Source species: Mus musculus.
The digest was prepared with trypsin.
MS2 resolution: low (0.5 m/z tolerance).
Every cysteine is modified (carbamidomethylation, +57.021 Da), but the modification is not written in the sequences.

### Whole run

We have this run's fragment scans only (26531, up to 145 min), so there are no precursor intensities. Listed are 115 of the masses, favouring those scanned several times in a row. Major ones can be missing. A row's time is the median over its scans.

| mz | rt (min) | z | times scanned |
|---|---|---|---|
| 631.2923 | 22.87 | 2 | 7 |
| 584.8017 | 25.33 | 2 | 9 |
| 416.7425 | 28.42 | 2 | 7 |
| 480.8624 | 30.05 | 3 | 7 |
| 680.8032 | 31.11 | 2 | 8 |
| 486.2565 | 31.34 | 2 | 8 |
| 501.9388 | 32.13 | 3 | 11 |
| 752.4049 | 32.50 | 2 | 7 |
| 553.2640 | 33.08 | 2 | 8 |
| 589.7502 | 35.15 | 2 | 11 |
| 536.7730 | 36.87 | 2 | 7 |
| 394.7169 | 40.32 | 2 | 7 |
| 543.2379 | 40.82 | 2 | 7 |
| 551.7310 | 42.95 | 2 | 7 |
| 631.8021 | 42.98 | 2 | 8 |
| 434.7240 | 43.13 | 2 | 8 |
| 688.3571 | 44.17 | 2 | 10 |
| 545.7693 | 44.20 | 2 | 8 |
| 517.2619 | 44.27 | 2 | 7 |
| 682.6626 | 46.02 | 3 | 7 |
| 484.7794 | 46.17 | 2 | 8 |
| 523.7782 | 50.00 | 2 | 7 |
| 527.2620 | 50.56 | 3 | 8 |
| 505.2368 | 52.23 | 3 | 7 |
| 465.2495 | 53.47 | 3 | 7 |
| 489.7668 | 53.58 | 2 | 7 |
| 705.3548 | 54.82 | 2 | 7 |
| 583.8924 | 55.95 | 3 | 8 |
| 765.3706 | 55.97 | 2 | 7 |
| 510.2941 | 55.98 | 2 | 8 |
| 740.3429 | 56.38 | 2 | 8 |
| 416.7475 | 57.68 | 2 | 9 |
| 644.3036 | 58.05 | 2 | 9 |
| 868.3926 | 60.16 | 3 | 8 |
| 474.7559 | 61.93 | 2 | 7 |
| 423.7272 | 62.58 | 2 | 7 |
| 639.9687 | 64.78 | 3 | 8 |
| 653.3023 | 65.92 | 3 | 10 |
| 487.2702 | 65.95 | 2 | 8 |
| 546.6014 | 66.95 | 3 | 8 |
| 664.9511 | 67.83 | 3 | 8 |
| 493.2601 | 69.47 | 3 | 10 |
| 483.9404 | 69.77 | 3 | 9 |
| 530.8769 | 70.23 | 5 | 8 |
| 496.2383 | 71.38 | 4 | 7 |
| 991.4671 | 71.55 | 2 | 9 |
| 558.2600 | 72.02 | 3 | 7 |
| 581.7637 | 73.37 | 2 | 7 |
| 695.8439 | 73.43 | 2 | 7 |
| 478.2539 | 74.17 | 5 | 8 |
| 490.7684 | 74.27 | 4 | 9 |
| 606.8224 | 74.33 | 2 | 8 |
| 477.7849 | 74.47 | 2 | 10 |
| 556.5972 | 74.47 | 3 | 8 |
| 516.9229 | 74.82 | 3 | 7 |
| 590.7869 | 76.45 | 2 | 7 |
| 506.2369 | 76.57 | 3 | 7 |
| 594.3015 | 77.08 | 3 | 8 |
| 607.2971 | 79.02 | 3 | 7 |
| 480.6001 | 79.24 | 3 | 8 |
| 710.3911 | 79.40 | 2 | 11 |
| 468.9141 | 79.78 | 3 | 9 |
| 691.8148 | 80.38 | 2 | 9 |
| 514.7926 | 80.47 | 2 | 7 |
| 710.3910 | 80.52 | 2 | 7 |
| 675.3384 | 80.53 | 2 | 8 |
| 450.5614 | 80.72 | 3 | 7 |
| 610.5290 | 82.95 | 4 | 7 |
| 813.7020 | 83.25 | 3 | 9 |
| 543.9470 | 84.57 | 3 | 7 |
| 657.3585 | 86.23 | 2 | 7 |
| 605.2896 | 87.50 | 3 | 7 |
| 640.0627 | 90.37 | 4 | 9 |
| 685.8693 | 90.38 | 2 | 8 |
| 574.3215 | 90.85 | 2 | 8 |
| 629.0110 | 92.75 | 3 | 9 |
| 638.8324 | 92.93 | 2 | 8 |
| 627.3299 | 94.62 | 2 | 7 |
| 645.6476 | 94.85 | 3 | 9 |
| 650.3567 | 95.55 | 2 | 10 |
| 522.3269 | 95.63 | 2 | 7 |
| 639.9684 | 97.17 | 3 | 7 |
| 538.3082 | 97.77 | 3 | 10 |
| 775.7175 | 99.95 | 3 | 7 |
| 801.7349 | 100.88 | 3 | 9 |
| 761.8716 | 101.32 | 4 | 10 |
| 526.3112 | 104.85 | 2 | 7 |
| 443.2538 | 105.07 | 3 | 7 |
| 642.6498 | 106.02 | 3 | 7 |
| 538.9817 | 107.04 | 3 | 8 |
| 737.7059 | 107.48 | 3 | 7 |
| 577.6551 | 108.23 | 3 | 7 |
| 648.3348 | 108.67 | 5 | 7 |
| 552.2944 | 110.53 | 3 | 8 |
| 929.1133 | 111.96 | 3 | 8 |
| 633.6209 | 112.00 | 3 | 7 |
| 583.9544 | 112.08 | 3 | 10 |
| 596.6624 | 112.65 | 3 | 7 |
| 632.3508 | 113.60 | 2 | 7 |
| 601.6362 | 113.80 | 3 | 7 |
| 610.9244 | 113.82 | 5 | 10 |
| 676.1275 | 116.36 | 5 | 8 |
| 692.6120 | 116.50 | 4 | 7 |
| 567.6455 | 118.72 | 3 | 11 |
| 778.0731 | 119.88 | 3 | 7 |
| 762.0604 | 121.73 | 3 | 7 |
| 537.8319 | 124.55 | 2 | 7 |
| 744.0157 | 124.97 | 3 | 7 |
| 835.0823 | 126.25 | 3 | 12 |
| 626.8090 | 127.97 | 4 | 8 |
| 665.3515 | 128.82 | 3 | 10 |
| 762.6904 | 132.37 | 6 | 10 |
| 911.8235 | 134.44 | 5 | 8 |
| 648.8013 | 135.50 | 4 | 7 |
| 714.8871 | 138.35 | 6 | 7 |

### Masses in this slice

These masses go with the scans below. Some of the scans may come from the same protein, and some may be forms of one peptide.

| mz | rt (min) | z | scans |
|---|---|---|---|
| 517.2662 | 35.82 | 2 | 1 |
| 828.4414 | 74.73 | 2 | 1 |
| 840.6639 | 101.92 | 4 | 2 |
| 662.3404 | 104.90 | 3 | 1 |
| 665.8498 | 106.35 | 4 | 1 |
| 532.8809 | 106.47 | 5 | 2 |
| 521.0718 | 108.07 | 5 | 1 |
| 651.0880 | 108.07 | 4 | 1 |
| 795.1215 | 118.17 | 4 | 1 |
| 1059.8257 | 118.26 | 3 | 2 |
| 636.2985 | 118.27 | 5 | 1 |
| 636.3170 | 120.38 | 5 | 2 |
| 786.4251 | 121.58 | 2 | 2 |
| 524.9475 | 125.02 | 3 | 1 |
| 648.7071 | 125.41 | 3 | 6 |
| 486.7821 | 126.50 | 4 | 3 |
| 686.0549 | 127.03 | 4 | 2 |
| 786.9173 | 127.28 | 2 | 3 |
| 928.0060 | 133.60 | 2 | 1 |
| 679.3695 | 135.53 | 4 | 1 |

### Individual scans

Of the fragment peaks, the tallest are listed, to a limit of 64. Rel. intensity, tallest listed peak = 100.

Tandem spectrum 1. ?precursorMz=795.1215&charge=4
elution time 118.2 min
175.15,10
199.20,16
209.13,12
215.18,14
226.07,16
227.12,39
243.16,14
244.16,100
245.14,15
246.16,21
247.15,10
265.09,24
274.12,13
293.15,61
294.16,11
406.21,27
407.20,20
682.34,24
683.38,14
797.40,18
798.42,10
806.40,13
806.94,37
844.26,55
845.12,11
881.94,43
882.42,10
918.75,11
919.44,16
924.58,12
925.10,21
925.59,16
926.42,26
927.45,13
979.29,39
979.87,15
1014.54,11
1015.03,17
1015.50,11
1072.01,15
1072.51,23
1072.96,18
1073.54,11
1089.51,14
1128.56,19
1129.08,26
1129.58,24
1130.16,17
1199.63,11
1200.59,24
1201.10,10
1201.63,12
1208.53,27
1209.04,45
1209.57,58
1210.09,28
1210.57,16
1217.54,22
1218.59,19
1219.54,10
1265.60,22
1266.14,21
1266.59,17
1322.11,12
Top hit: DQYELLCLDNTRKPVDQYEDCYLAR
How sure: very high
From: Serotransferrin (Tf, Q921I1)
Annotated peaks: 175.15 y1; 226.07 b2-H2O; 227.12 b2-NH3; 244.16 b2; 246.16 y2; 682.34 y5; 797.40 y6; 798.42 y6 isotope; 806.40 y19^3+; 926.42 y7; 927.45 y7 isotope; 979.29 y23^3+; 1014.54 y16^2+; 1072.01 y17^2+; 1089.51 y8; 1128.56 y18^2+; 1199.63 y19-H2O^2+ or y9-H2O; 1209.04 y19^2+; 1217.54 y9; 1218.59 y9 isotope; 1322.11 y21^2+

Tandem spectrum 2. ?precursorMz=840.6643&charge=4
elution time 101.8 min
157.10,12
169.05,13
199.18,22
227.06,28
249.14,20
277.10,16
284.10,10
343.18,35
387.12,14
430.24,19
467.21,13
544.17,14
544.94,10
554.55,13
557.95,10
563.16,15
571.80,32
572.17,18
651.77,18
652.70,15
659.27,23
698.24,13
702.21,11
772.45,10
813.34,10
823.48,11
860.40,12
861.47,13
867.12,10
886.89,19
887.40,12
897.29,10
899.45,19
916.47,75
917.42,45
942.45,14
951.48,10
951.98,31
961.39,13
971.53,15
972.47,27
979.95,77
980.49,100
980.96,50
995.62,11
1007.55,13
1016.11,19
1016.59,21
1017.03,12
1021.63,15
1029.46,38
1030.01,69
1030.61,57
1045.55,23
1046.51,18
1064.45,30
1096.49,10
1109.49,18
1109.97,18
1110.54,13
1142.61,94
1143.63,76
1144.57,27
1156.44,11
Top hit: LYLGHNYVTAIRN(deam)QQEGVCPEGSIDNSPVK
How sure: very low
Other candidates: LYLGHN(deam)YVTAIRNQQEGVCPEGSIDNSPVK, very low; LYLGHNYVTAIRNQQ(deam)EGVCPEGSIDNSPVK, very low; LYLGHNYVTAIRNQ(deam)QEGVCPEGSIDNSPVK, very low
Localization is not certain.
From: Serotransferrin (Tf, Q921I1), if the peptide is right
Annotated peaks, taking the likeliest candidate: 249.14 a2; 277.10 b2; 343.18 y3; 430.24 y4; 544.17 y5; 571.80 y11^2+; 651.77 y12^2+; 659.27 y6; 698.24 b6; 772.45 y7; 861.47 b7; 886.89 b15^2+; 899.45 y9-NH3; 916.47 y9; 917.42 y9 isotope; 942.45 b8-H2O or b16-H2O^2+; 951.48 b16^2+; 979.95 y18^2+ or b17^2+; 1030.01 b18^2+; 1045.55 y10; 1046.51 y10 isotope; 1109.49 b19^2+; 1142.61 y11; 1143.63 y11 isotope

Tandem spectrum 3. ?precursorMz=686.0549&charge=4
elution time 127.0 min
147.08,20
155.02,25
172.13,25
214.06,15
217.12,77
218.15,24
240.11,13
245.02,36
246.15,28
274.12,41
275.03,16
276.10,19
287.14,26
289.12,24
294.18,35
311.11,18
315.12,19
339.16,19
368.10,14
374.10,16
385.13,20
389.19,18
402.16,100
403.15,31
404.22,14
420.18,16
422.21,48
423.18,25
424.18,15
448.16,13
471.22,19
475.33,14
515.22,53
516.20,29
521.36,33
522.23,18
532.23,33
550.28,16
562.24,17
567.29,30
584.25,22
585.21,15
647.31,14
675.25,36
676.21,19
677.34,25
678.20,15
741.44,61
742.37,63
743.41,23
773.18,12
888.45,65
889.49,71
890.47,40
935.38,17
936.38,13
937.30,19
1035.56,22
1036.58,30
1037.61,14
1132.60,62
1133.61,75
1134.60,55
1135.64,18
Top hit: LCQLCPGCGCSSTQPFFGYVGAFK
How sure: very high
From: Serotransferrin (Tf, Q921I1)
Annotated peaks: 147.08 y1; 274.12 b2; 294.18 y2; 374.10 a3; 385.13 b3-NH3; 402.16 b3; 403.15 b3 isotope; 422.21 y4; 515.22 b4; 521.36 y5; 647.31 a5 or b11^2+; 675.25 b5; 676.21 b5 isotope; 741.44 y7 or b13^2+; 888.45 y8; 1035.56 y9; 1132.60 y10

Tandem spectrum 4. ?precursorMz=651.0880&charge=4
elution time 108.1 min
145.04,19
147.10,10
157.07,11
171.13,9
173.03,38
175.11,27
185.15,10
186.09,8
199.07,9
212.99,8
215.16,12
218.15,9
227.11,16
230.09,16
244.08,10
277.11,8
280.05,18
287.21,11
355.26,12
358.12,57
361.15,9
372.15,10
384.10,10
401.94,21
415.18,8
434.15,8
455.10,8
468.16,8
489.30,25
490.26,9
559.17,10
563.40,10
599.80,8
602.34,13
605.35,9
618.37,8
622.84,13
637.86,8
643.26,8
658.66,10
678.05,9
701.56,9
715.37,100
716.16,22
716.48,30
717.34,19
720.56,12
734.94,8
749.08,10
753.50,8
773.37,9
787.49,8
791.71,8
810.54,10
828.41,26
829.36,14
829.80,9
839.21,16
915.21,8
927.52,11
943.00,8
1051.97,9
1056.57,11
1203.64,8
Top hit: DGGGDVAFVKHTTIFEVLPEKADR
How sure: very high
From: Serotransferrin (Tf, Q921I1)
Annotated peaks: 145.04 a2; 157.07 y1-H2O; 173.03 b2; 175.11 y1; 230.09 b3; 358.12 y6^2+; 361.15 y3; 384.10 b5-H2O; 489.30 y4; 490.26 y4 isotope; 602.34 y10^2+; 618.37 y5; 643.26 b13^2+; 715.37 y6; 773.37 b15^2+; 791.71 y21^3+; 810.54 y22^3+ or y7-H2O; 828.41 y7; 829.36 y7 isotope; 927.52 y8; 1056.57 y9; 1203.64 y10

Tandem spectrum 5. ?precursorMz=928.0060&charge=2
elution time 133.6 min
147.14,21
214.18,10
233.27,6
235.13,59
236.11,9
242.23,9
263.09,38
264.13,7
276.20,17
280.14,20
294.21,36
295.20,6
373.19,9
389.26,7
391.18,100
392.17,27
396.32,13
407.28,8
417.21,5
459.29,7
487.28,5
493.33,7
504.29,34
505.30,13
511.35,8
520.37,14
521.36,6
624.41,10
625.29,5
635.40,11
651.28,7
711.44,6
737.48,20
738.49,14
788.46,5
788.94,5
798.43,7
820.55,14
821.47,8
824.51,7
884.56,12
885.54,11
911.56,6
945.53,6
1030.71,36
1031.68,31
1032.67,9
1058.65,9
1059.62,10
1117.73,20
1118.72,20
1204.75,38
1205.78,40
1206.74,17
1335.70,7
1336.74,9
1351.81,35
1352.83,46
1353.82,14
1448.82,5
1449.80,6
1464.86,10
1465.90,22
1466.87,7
Top hit: DFQLFSSPLGKDLLFK
How sure: very high
From: Serotransferrin (Tf, Q921I1)
Annotated peaks: 147.14 y1; 235.13 a2; 263.09 b2; 276.20 y2-H2O; 294.21 y2; 373.19 b3-H2O; 389.26 y3-H2O; 391.18 b3; 392.17 b3 isotope; 407.28 y3; 487.28 b4-NH3; 504.29 b4; 505.30 b4 isotope; 520.37 y4; 521.36 y4 isotope; 635.40 y5; 651.28 b5; 820.55 y7; 821.47 y7 isotope; 1030.71 y9; 1117.73 y10; 1204.75 y11; 1335.70 b12; 1351.81 y12; 1448.82 b13; 1449.80 b13 isotope; 1464.86 y13

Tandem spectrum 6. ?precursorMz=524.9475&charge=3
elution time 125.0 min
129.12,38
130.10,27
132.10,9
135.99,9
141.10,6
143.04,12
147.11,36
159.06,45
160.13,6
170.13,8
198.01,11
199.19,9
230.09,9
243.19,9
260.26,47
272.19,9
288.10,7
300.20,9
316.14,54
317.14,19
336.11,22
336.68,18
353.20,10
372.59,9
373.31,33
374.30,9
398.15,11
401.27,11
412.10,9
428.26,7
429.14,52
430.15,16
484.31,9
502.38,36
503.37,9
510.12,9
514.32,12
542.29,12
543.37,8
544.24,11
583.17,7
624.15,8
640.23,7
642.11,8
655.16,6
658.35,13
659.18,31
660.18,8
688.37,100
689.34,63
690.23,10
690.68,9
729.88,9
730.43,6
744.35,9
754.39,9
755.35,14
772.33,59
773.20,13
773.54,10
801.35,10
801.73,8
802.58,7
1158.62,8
Top hit: NN(deam)GKEDLIWEILK
How sure: high
From: Serotransferrin (Tf, Q921I1)
Annotated peaks: 129.12 y1-H2O; 147.11 y1; 159.06 immonium W; 230.09 b2; 243.19 y2-NH3; 260.26 y2; 373.31 y3; 374.30 y3 isotope; 398.15 b4-NH3; 401.27 y6^2+; 484.31 y4-H2O; 502.38 y4; 503.37 y4 isotope; 544.24 b5; 659.18 b6; 660.18 b6 isotope; 688.37 y5; 729.88 y12^2+; 755.35 b7-NH3; 772.33 b7; 773.20 b7 isotope; 801.35 y6; 1158.62 y9

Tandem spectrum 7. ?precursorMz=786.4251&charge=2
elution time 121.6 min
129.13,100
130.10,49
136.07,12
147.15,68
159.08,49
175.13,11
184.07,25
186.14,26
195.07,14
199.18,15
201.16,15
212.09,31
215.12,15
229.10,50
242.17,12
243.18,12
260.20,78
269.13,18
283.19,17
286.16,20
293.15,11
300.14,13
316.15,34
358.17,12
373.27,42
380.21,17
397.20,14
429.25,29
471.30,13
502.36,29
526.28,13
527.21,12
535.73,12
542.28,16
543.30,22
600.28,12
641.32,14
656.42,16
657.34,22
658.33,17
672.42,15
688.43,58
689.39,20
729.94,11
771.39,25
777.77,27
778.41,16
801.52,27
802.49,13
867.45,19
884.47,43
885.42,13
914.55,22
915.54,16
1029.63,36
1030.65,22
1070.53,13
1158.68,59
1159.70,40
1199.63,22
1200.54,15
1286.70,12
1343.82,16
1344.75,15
Against scan 6, the neutral mass is about 0.99 Da lighter. Recurring here: that scan's y1, y2, y3, y4, y5, y6 and y9.
Top hit: NNGKEDLIWEILK
How sure: very high
From: Serotransferrin (Tf, Q921I1)
Annotated peaks: 129.13 y1-H2O; 147.15 y1; 159.08 immonium W; 201.16 a2; 212.09 b2-NH3; 229.10 b2; 242.17 y2-H2O; 243.18 y2-NH3; 260.20 y2; 269.13 b3-NH3; 286.16 b3; 373.27 y3; 397.20 b4-NH3; 502.36 y4; 526.28 b5-NH3; 543.30 b5; 600.28 b10^2+; 641.32 b6-NH3; 672.42 y11^2+; 688.43 y5; 689.39 y5 isotope; 771.39 b7; 801.52 y6; 802.49 y6 isotope; 867.45 b8-NH3; 884.47 b8; 885.42 b8 isotope; 914.55 y7; 915.54 y7 isotope; 1029.63 y8; 1030.65 y8 isotope; 1070.53 b9; 1158.68 y9; 1159.70 y9 isotope; 1199.63 b10; 1200.54 b10 isotope; 1286.70 y10; 1343.82 y11; 1344.75 y11 isotope

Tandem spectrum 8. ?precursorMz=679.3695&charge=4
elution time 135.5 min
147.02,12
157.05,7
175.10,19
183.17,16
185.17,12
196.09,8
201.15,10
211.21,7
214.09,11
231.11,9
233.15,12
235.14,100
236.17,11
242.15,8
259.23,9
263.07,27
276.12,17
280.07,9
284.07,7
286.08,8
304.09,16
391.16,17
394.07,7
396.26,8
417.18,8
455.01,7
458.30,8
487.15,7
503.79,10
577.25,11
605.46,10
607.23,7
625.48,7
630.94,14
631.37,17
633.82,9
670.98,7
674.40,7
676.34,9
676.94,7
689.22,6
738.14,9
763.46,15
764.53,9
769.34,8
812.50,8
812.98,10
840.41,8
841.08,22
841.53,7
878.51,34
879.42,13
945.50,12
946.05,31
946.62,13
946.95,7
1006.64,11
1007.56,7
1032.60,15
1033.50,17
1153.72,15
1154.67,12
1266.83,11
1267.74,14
Against scan 5, the neutral mass is about 859.45 Da heavier. Recurring here: that scan's b2 and b3. Shifted by that mass: that scan's y1 to 1006.64 (y9 here), y2 to 1153.72 (y10 here), y3 to 1266.83 (y11 here).
Top hit: DFQLFSSPLGKDLLFKDSAFGLLR
How sure: very high
From: Serotransferrin (Tf, Q921I1)
Annotated peaks: 157.05 y1-H2O; 175.10 y1; 196.09 b3^2+; 201.15 y3^2+; 235.14 a2; 263.07 b2; 391.16 b3; 458.30 y4; 487.15 b4-NH3; 503.79 y9^2+; 605.46 y5; 630.94 y17^3+; 676.34 y6; 763.46 y7; 764.53 y7 isotope; 840.41 y15^2+; 878.51 y8; 879.42 y8 isotope; 945.50 y17^2+; 1006.64 y9; 1032.60 y19^2+; 1153.72 y10; 1154.67 y10 isotope; 1266.83 y11

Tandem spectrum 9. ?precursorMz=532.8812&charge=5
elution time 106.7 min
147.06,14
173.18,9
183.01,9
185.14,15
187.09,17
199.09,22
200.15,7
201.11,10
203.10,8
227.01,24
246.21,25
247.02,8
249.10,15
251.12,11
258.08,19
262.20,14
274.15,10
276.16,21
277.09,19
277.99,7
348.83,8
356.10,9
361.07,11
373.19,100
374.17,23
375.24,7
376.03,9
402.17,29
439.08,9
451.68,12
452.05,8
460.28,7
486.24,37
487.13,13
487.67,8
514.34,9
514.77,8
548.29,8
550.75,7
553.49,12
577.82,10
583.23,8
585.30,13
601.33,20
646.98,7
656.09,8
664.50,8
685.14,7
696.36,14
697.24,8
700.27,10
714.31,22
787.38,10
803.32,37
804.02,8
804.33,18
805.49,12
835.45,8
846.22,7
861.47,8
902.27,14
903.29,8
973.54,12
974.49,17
Top hit: CLKDGGGDVAFVKHTTIFEVLPEK
How sure: very high
From: Serotransferrin (Tf, Q921I1)
Annotated peaks: 147.06 y1; 187.09 y3^2+; 258.08 y2-H2O; 274.15 b2; 276.16 y2; 356.10 y3-NH3; 373.19 y3; 402.17 b3; 451.68 b9^2+; 486.24 y4; 487.67 b10^2+ or y8^2+; 585.30 y5; 696.36 y6-H2O or y19^3+; 714.31 y6; 803.32 b8; 861.47 y7; 902.27 b9; 903.29 b9 isotope; 974.49 y8

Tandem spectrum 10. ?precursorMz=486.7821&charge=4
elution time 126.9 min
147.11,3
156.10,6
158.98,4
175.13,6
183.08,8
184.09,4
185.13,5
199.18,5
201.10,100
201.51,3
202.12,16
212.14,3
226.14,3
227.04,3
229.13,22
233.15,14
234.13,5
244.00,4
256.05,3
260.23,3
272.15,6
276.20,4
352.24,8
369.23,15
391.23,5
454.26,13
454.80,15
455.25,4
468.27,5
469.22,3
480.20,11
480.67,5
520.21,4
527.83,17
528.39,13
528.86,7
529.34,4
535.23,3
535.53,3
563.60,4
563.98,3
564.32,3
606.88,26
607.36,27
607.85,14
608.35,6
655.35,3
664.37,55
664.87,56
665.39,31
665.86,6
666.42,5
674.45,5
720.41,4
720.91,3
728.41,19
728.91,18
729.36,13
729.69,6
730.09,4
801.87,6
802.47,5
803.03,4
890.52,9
Top hit: DLLFKDSAFGLLRVPPR
How sure: very high
From: Serotransferrin (Tf, Q921I1)
Annotated peaks: 175.13 y1; 201.10 a2; 229.13 b2; 272.15 y2; 369.23 y3; 454.26 y8^2+; 468.27 y4; 527.83 y9^2+; 563.60 y10^2+; 606.88 y11^2+; 664.87 y12^2+; 728.41 y13^2+; 890.52 b8

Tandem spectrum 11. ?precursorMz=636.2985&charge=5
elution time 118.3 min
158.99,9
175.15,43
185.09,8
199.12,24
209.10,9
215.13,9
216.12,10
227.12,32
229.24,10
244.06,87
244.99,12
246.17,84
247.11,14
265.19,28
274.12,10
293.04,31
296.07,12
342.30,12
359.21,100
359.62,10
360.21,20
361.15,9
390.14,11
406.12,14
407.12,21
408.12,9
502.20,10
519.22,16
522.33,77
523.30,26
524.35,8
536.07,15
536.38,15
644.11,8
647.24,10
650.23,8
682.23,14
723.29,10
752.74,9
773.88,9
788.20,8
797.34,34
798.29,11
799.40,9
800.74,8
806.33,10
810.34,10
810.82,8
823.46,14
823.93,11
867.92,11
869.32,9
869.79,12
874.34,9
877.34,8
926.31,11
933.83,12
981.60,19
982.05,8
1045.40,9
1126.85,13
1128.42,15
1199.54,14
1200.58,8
The same neutral mass as scan 1, in a different charge state and at about the same time. Shared peaks include that scan's b2, y1, y2, y5, y6, y7, y18^2+ and y19^3+.
Top hit: DQYELLCLDNTRKPVDQYEDCYLAR
How sure: very high
From: Serotransferrin (Tf, Q921I1)
Annotated peaks: 175.15 y1; 216.12 a2; 227.12 b2-NH3; 244.06 b2; 246.17 y2; 359.21 y3; 390.14 b3-NH3; 407.12 b3; 522.33 y4; 523.30 y4 isotope; 682.23 y5; 797.34 y6; 798.29 y6 isotope; 806.33 y19^3+; 926.31 y7; 1126.85 b18^2+; 1128.42 y18^2+; 1199.54 y9-H2O or y19-H2O^2+

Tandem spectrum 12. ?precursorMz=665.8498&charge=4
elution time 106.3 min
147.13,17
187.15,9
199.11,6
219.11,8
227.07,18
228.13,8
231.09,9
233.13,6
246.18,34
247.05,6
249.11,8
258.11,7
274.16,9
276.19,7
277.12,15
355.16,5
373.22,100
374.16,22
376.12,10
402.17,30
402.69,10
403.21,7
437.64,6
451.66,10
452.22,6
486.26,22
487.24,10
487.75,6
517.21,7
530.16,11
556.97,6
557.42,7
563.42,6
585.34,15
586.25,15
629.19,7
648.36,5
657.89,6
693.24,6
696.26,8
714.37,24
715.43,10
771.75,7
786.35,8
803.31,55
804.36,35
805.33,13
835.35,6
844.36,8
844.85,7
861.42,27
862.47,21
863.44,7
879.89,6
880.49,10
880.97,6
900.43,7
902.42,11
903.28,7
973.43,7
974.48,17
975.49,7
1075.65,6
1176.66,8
Same neutral mass as scan 9, in a different charge state and at about the same time. Recurring here: that scan's y1, y2, y3, y3^2+, y4, y5, y6 and y7.
Top hit: CLKDGGGDVAFVKHTTIFEVLPEK
How sure: very high
From: Serotransferrin (Tf, Q921I1)
Annotated peaks: 147.13 y1; 187.15 y3^2+; 246.18 a2; 258.11 y2-H2O; 274.16 b2; 276.19 y2; 355.16 y3-H2O; 373.22 y3; 402.17 b3; 451.66 b9^2+; 486.26 y4; 517.21 b4; 585.34 y5; 714.37 y6; 715.43 y6 isotope; 786.35 b8-NH3; 803.31 b8; 804.36 b8 isotope; 861.42 y7; 880.49 y15^2+; 900.43 b17^2+; 902.42 b9; 903.28 b9 isotope; 973.43 b10; 974.48 y8 or b18^2+; 1075.65 y9; 1176.66 y10

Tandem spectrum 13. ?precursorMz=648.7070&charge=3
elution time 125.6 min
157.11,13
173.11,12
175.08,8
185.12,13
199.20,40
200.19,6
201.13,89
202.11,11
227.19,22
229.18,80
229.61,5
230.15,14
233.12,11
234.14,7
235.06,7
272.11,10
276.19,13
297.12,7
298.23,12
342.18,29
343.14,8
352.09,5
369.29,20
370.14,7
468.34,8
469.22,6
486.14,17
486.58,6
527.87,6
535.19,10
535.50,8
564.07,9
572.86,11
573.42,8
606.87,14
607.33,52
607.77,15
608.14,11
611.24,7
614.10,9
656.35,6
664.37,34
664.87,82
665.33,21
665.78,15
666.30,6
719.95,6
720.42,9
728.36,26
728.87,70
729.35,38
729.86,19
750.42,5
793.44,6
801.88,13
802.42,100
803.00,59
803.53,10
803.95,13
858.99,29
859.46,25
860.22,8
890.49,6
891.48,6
The same neutral mass as scan 10, in a different charge state. Shared peaks include scan 10's y1, y2, y3, y4, y9^2+, y11^2+, y12^2+ and y13^2+.
Top hit: DLLFKDSAFGLLRVPPR
How sure: very high
From: Serotransferrin (Tf, Q921I1)
Annotated peaks: 157.11 y1-H2O; 175.08 y1; 185.12 y3^2+; 201.13 a2; 229.18 b2; 272.11 y2; 342.18 b3; 369.29 y3; 370.14 y3 isotope; 468.34 y4; 486.14 y13^3+; 527.87 y9^2+; 535.19 y14^3+; 572.86 y15^3+; 607.33 y11^2+; 664.87 y12^2+; 728.87 y13^2+; 801.88 y14^2+; 858.99 y15^2+; 890.49 b8

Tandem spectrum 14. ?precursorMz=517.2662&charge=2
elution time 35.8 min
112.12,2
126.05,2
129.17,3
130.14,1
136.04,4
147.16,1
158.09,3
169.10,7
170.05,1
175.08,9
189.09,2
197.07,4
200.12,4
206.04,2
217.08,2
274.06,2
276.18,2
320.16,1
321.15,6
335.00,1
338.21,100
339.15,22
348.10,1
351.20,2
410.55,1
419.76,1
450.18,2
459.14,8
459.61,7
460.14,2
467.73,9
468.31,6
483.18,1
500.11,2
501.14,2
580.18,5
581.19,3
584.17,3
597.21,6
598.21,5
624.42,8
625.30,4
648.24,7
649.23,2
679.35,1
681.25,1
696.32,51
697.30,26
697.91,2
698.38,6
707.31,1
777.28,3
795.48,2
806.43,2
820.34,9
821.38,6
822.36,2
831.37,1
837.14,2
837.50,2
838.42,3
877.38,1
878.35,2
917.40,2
Top hit: VPPRMDYR
How sure: very high
From: Serotransferrin (Tf, Q921I1)
Annotated peaks: 136.04 immonium Y; 158.09 y1-NH3; 169.10 a2; 175.08 y1; 197.07 b2; 321.15 y2-NH3; 338.21 y2; 459.14 y7-H2O^2+ or y7-NH3^2+; 467.73 y7^2+; 584.17 y4; 696.32 b6; 697.30 b6 isotope; 820.34 y6-NH3

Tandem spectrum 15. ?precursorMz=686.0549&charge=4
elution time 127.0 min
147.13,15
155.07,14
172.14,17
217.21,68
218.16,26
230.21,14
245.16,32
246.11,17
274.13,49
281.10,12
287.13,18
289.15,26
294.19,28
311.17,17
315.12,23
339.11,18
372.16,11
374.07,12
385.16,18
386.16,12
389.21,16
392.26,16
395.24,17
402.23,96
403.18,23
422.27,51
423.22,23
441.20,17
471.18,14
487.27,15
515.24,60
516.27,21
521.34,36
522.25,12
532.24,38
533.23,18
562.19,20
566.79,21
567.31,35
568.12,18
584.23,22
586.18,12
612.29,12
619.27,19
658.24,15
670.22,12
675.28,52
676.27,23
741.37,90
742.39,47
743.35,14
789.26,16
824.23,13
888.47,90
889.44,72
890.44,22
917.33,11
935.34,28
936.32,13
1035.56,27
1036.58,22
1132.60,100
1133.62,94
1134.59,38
The same precursor as scan 3 and at about the same time. Recurring here: that scan's b5, y1, y2, y4, y5, y8, y9 and y10.
Top hit: LCQLCPGCGCSSTQPFFGYVGAFK
How sure: very high
From: Serotransferrin (Tf, Q921I1)
Annotated peaks: 147.13 y1; 274.13 b2; 294.19 y2; 385.16 b3-NH3; 402.23 b3; 403.18 b3 isotope; 422.27 y4; 487.27 a4; 515.24 b4; 516.27 b4 isotope; 521.34 y5; 522.25 y5 isotope; 566.79 y10^2+; 658.24 b5-NH3; 675.28 b5; 676.27 b5 isotope; 741.37 y7; 742.39 y7 isotope; 888.47 y8; 1035.56 y9; 1036.58 y9 isotope; 1132.60 y10

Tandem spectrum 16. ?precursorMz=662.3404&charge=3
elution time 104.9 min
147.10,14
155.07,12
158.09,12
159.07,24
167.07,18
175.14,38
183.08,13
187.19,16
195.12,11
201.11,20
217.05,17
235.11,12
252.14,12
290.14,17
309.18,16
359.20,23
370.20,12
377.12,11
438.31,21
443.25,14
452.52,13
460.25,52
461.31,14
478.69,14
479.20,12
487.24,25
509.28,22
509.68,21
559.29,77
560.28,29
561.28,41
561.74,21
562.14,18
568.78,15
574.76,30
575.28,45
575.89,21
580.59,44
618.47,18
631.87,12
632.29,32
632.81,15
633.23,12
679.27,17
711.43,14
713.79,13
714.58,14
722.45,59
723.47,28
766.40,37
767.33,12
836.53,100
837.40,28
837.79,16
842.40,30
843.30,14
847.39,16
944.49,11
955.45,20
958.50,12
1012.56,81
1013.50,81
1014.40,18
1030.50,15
Top hit: MDYRLYLGHNYVTAIR
How sure: very high
From: Serotransferrin (Tf, Q921I1)
Annotated peaks: 158.09 y1-NH3; 175.14 y1; 359.20 y3; 443.25 y4-NH3; 460.25 y4; 461.31 y4 isotope; 487.24 y8^2+; 559.29 y5; 560.28 y5 isotope; 575.28 b9^2+; 580.59 y14^3+; 632.29 b10^2+; 679.27 b5; 713.79 b11^2+; 722.45 y6; 723.47 y6 isotope; 836.53 y7; 837.40 y7 isotope; 842.40 b6; 843.30 b6 isotope; 955.45 b7; 1012.56 b8; 1030.50 y9

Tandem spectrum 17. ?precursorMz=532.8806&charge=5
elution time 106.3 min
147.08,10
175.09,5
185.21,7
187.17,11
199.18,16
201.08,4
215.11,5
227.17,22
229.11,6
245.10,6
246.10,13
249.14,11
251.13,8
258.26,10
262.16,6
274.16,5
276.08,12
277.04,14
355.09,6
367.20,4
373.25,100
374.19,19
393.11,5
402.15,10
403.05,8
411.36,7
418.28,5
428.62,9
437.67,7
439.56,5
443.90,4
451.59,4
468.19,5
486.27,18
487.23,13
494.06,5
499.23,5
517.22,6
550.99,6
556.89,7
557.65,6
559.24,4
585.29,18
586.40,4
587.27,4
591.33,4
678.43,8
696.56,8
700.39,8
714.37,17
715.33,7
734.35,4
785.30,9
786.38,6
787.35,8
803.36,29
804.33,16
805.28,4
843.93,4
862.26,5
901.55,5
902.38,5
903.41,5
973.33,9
Same precursor as scan 9 and at about the same time. The peaks in common include that scan's b9, y1, y2, y3, y3^2+, y4, y5 and y6.
Top hit: CLKDGGGDVAFVKHTTIFEVLPEK
How sure: very high
From: Serotransferrin (Tf, Q921I1)
Annotated peaks: 147.08 y1; 187.17 y3^2+; 246.10 a2; 274.16 b2; 276.08 y2; 373.25 y3; 402.15 b3; 486.27 y4; 499.23 b4-H2O; 517.22 b4; 585.29 y5; 586.40 y5 isotope; 714.37 y6; 715.33 y6 isotope; 785.30 b8-H2O; 803.36 b8; 804.33 b8 isotope; 843.93 b16^2+; 902.38 b9; 973.33 b10

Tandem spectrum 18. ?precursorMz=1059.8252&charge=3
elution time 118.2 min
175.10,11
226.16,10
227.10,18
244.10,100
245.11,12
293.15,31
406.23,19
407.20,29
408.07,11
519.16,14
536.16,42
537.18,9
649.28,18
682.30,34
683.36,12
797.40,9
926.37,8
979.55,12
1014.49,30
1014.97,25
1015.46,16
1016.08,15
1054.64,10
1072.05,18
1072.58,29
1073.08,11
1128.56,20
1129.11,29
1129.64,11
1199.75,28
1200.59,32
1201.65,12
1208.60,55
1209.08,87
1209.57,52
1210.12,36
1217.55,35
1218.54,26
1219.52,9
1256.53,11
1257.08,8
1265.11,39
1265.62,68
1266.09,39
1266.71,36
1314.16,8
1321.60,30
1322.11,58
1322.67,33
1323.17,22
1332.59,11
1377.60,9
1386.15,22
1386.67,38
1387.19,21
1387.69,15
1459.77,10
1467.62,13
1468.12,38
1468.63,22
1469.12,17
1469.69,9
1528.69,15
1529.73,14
The same neutral mass as scan 11, in a different charge state and at about the same time. The peaks in common include that scan's b2, b3, y1, y5, y6, y7 and y18^2+.
Top hit: DQYELLCLDNTRKPVDQYEDCYLAR
How sure: very high
From: Serotransferrin (Tf, Q921I1)
Annotated peaks: 175.10 y1; 226.16 b2-H2O; 227.10 b2-NH3; 244.10 b2; 407.20 b3; 408.07 b3 isotope; 519.16 b4-NH3; 536.16 b4; 537.18 b4 isotope; 649.28 b5; 682.30 y5; 683.36 y5 isotope; 797.40 y6; 926.37 y7; 1014.49 y16^2+; 1072.05 y17^2+; 1128.56 y18^2+; 1199.75 y19-H2O^2+; 1208.60 y19^2+; 1217.55 y9; 1218.54 y9 isotope; 1265.11 y20^2+; 1322.11 y21^2+; 1332.59 y10; 1386.15 y22^2+; 1468.12 y23^2+; 1528.69 y12; 1529.73 y12 isotope

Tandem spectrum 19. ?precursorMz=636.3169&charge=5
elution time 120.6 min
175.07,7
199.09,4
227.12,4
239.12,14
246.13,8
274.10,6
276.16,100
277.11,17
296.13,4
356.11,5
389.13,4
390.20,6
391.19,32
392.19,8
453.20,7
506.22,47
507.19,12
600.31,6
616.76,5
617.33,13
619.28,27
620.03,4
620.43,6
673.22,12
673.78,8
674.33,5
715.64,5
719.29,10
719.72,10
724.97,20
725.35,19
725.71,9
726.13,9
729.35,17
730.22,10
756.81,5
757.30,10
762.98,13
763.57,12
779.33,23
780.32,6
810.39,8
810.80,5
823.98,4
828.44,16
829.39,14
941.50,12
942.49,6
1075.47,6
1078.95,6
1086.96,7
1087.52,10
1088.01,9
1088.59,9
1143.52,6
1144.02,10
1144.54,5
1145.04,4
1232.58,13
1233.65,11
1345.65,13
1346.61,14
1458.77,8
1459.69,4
Top hit: HTTIFEVLPEKADRDQYELLCLDN(deam)TR
How sure: high
From: Serotransferrin (Tf, Q921I1)
Annotated peaks: 175.07 y1; 227.12 b4^2+; 239.12 b2; 276.16 y2; 390.20 y6^2+; 391.19 y3; 392.19 y3 isotope; 453.20 b4; 506.22 y4; 507.19 y4 isotope; 600.31 b5; 619.28 y5; 724.97 b18^3+; 729.35 b6; 730.22 b6 isotope; 762.98 b19^3+; 779.33 y6; 780.32 y6 isotope; 828.44 b7; 941.50 b8; 942.49 b8 isotope; 1087.52 b18^2+; 1144.02 b19^2+

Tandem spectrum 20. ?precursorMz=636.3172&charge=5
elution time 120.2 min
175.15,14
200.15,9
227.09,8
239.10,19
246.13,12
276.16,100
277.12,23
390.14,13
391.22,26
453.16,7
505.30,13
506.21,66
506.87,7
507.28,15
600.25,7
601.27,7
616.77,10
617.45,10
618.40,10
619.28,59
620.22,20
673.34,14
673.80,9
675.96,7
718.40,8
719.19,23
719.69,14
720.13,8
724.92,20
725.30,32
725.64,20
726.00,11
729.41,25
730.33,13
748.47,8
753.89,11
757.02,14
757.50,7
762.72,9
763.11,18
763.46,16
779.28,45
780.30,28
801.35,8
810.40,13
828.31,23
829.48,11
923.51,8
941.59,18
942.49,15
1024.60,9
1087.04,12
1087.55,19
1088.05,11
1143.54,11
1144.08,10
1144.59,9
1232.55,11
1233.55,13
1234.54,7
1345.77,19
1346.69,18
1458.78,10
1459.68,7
Same precursor as scan 19 and at about the same time. The peaks in common include that scan's b19^3+, y1, y2, y3, y4, y5, y6 and y6^2+.
Top hit: HTTIFEVLPEKADRDQYELLCLDN(deam)TR
How sure: high
From: Serotransferrin (Tf, Q921I1)
Annotated peaks: 175.15 y1; 227.09 b4^2+; 239.10 b2; 276.16 y2; 390.14 y6^2+; 391.22 y3; 453.16 b4; 506.21 y4; 600.25 b5; 619.28 y5; 620.22 y5 isotope; 725.30 b18^3+; 729.41 b6; 730.33 b6 isotope; 762.72 b19^3+; 779.28 y6; 780.30 y6 isotope; 810.40 b7-H2O or b14-H2O^2+; 828.31 b7; 829.48 b7 isotope; 923.51 b8-H2O; 1087.04 b18^2+; 1143.54 b19^2+

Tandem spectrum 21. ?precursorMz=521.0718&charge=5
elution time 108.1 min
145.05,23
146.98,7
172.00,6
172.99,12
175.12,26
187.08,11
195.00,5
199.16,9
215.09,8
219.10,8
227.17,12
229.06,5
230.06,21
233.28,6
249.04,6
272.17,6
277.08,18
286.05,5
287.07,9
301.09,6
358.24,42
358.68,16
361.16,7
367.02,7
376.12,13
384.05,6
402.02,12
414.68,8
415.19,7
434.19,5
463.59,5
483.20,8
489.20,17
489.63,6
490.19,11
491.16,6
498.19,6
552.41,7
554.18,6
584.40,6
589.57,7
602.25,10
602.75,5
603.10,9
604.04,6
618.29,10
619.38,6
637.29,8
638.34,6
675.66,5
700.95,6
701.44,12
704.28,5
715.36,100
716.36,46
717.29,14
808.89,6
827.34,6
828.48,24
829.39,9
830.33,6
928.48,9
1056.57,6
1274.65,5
The same neutral mass as scan 4, in a different charge state and at about the same time. The peaks in common include scan 4's y1, y3, y4, y5, y6, y6^2+, y9 and y10^2+.
Top hit: DGGGDVAFVKHTTIFEVLPEKADR
How sure: very high
From: Serotransferrin (Tf, Q921I1)
Annotated peaks: 145.05 a2; 172.99 b2; 175.12 y1; 230.06 b3; 272.17 y2-H2O; 287.07 b4; 358.24 y6^2+; 361.16 y3; 384.05 b5-H2O; 402.02 b5; 414.68 y7^2+; 483.20 b6-H2O; 489.20 y4; 554.18 b7-H2O; 602.25 y10^2+; 618.29 y5; 715.36 y6; 716.36 y6 isotope; 828.48 y7 or y14^2+; 928.48 b10-H2O; 1056.57 y9

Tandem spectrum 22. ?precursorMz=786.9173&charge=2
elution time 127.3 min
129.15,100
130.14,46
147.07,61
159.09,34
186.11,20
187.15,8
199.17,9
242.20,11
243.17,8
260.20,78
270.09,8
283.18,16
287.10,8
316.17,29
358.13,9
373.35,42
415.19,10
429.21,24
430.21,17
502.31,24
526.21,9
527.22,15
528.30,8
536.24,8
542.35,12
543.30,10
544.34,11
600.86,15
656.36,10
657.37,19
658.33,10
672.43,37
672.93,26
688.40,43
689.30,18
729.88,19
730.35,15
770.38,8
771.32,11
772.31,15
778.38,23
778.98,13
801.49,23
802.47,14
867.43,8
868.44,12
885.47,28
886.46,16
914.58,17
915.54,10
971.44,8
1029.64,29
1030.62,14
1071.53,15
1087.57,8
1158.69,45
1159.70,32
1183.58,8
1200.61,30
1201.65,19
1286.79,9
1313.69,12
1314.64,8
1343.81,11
The same neutral mass as scan 6, at another charge, but 2 min later. The peaks in common include that scan's y1, y2, y3, y4, y5, y6, y9 and y12^2+.
Top hit: NN(deam)GKEDLIWEILK
How sure: very high
From: Serotransferrin (Tf, Q921I1)
Annotated peaks: 129.15 y1-H2O; 147.07 y1; 159.09 immonium W; 242.20 y2-H2O; 260.20 y2; 270.09 b3-NH3; 287.10 b3; 373.35 y3; 415.19 b4; 502.31 y4; 526.21 b5-H2O; 527.22 b5-NH3; 536.24 b9^2+; 544.34 b5; 600.86 b10^2+; 657.37 b11^2+; 672.43 y11^2+; 688.40 y5; 689.30 y5 isotope; 729.88 y12^2+; 772.31 b7; 801.49 y6; 802.47 y6 isotope; 867.43 b8-H2O; 868.44 b8-NH3; 885.47 b8; 886.46 b8 isotope; 914.58 y7; 915.54 y7 isotope; 1029.64 y8; 1030.62 y8 isotope; 1071.53 b9; 1158.69 y9; 1159.70 y9 isotope; 1183.58 b10-NH3; 1200.61 b10; 1201.65 b10 isotope; 1286.79 y10; 1313.69 b11; 1314.64 b11 isotope; 1343.81 y11

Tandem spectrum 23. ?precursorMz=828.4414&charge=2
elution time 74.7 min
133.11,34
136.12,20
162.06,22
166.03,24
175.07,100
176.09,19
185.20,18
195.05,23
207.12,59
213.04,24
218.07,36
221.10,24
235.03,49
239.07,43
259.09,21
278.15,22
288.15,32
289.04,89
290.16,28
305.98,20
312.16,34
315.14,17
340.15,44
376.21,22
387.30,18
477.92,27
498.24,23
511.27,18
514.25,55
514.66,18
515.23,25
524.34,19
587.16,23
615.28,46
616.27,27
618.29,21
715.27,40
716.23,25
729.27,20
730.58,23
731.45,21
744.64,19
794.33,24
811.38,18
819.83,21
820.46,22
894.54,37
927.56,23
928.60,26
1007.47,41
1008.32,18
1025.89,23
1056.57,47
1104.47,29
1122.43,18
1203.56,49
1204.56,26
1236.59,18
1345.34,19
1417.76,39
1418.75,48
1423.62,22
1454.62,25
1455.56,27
Compared with scan 21, this peptide measures about 945.45 Da lighter. Recurring here: that scan's y1, y5, y6 and y9.
Top hit: HTTIFEVLPEKADR
How sure: very high
From: Serotransferrin (Tf, Q921I1)
Annotated peaks: 175.07 y1; 221.10 b2-H2O; 239.07 b2; 290.16 y2; 312.16 a3; 340.15 b3; 618.29 y5; 715.27 y6; 729.27 b6; 927.56 y8; 1056.57 y9; 1203.56 y10; 1204.56 y10 isotope; 1417.76 y12

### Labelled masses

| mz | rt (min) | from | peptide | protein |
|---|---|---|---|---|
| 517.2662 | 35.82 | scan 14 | VPPRMDYR | Tf |
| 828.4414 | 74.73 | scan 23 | HTTIFEVLPEKADR | Tf |
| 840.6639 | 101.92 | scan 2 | LYLGHNYVTAIRN(deam)QQEGVCPEGSIDNSPVK (only a guess) | Tf, if the peptide is right |
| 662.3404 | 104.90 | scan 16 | MDYRLYLGHNYVTAIR | Tf |
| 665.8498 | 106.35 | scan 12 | CLKDGGGDVAFVKHTTIFEVLPEK | Tf |
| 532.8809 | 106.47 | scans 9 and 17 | CLKDGGGDVAFVKHTTIFEVLPEK | Tf |
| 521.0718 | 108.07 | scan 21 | DGGGDVAFVKHTTIFEVLPEKADR | Tf |
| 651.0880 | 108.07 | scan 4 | DGGGDVAFVKHTTIFEVLPEKADR | Tf |
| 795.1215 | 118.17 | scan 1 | DQYELLCLDNTRKPVDQYEDCYLAR | Tf |
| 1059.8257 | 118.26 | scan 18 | DQYELLCLDNTRKPVDQYEDCYLAR | Tf |
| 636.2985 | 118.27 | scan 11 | DQYELLCLDNTRKPVDQYEDCYLAR | Tf |
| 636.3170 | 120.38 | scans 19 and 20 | HTTIFEVLPEKADRDQYELLCLDN(deam)TR | Tf |
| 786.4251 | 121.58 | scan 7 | NNGKEDLIWEILK | Tf |
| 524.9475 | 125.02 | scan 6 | NN(deam)GKEDLIWEILK | Tf |
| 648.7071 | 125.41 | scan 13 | DLLFKDSAFGLLRVPPR | Tf |
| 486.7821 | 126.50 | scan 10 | DLLFKDSAFGLLRVPPR | Tf |
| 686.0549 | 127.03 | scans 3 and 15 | LCQLCPGCGCSSTQPFFGYVGAFK | Tf |
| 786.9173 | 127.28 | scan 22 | NN(deam)GKEDLIWEILK | Tf |
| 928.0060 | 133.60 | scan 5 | DFQLFSSPLGKDLLFK | Tf |
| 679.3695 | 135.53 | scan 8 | DFQLFSSPLGKDLLFKDSAFGLLR | Tf |

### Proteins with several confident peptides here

- Scans 1, 3, 4, 5, 6, 7, 8, 9, 10, 11, 12, 13, 14, 15, 16, 17, 18, 19, 20, 21, 22 and 23: 12 peptides of Serotransferrin (Tf, Q921I1). These scans cover residues 189-264, 275-287 and 300-343 of its 697 residues. Scan 2 may belong here too.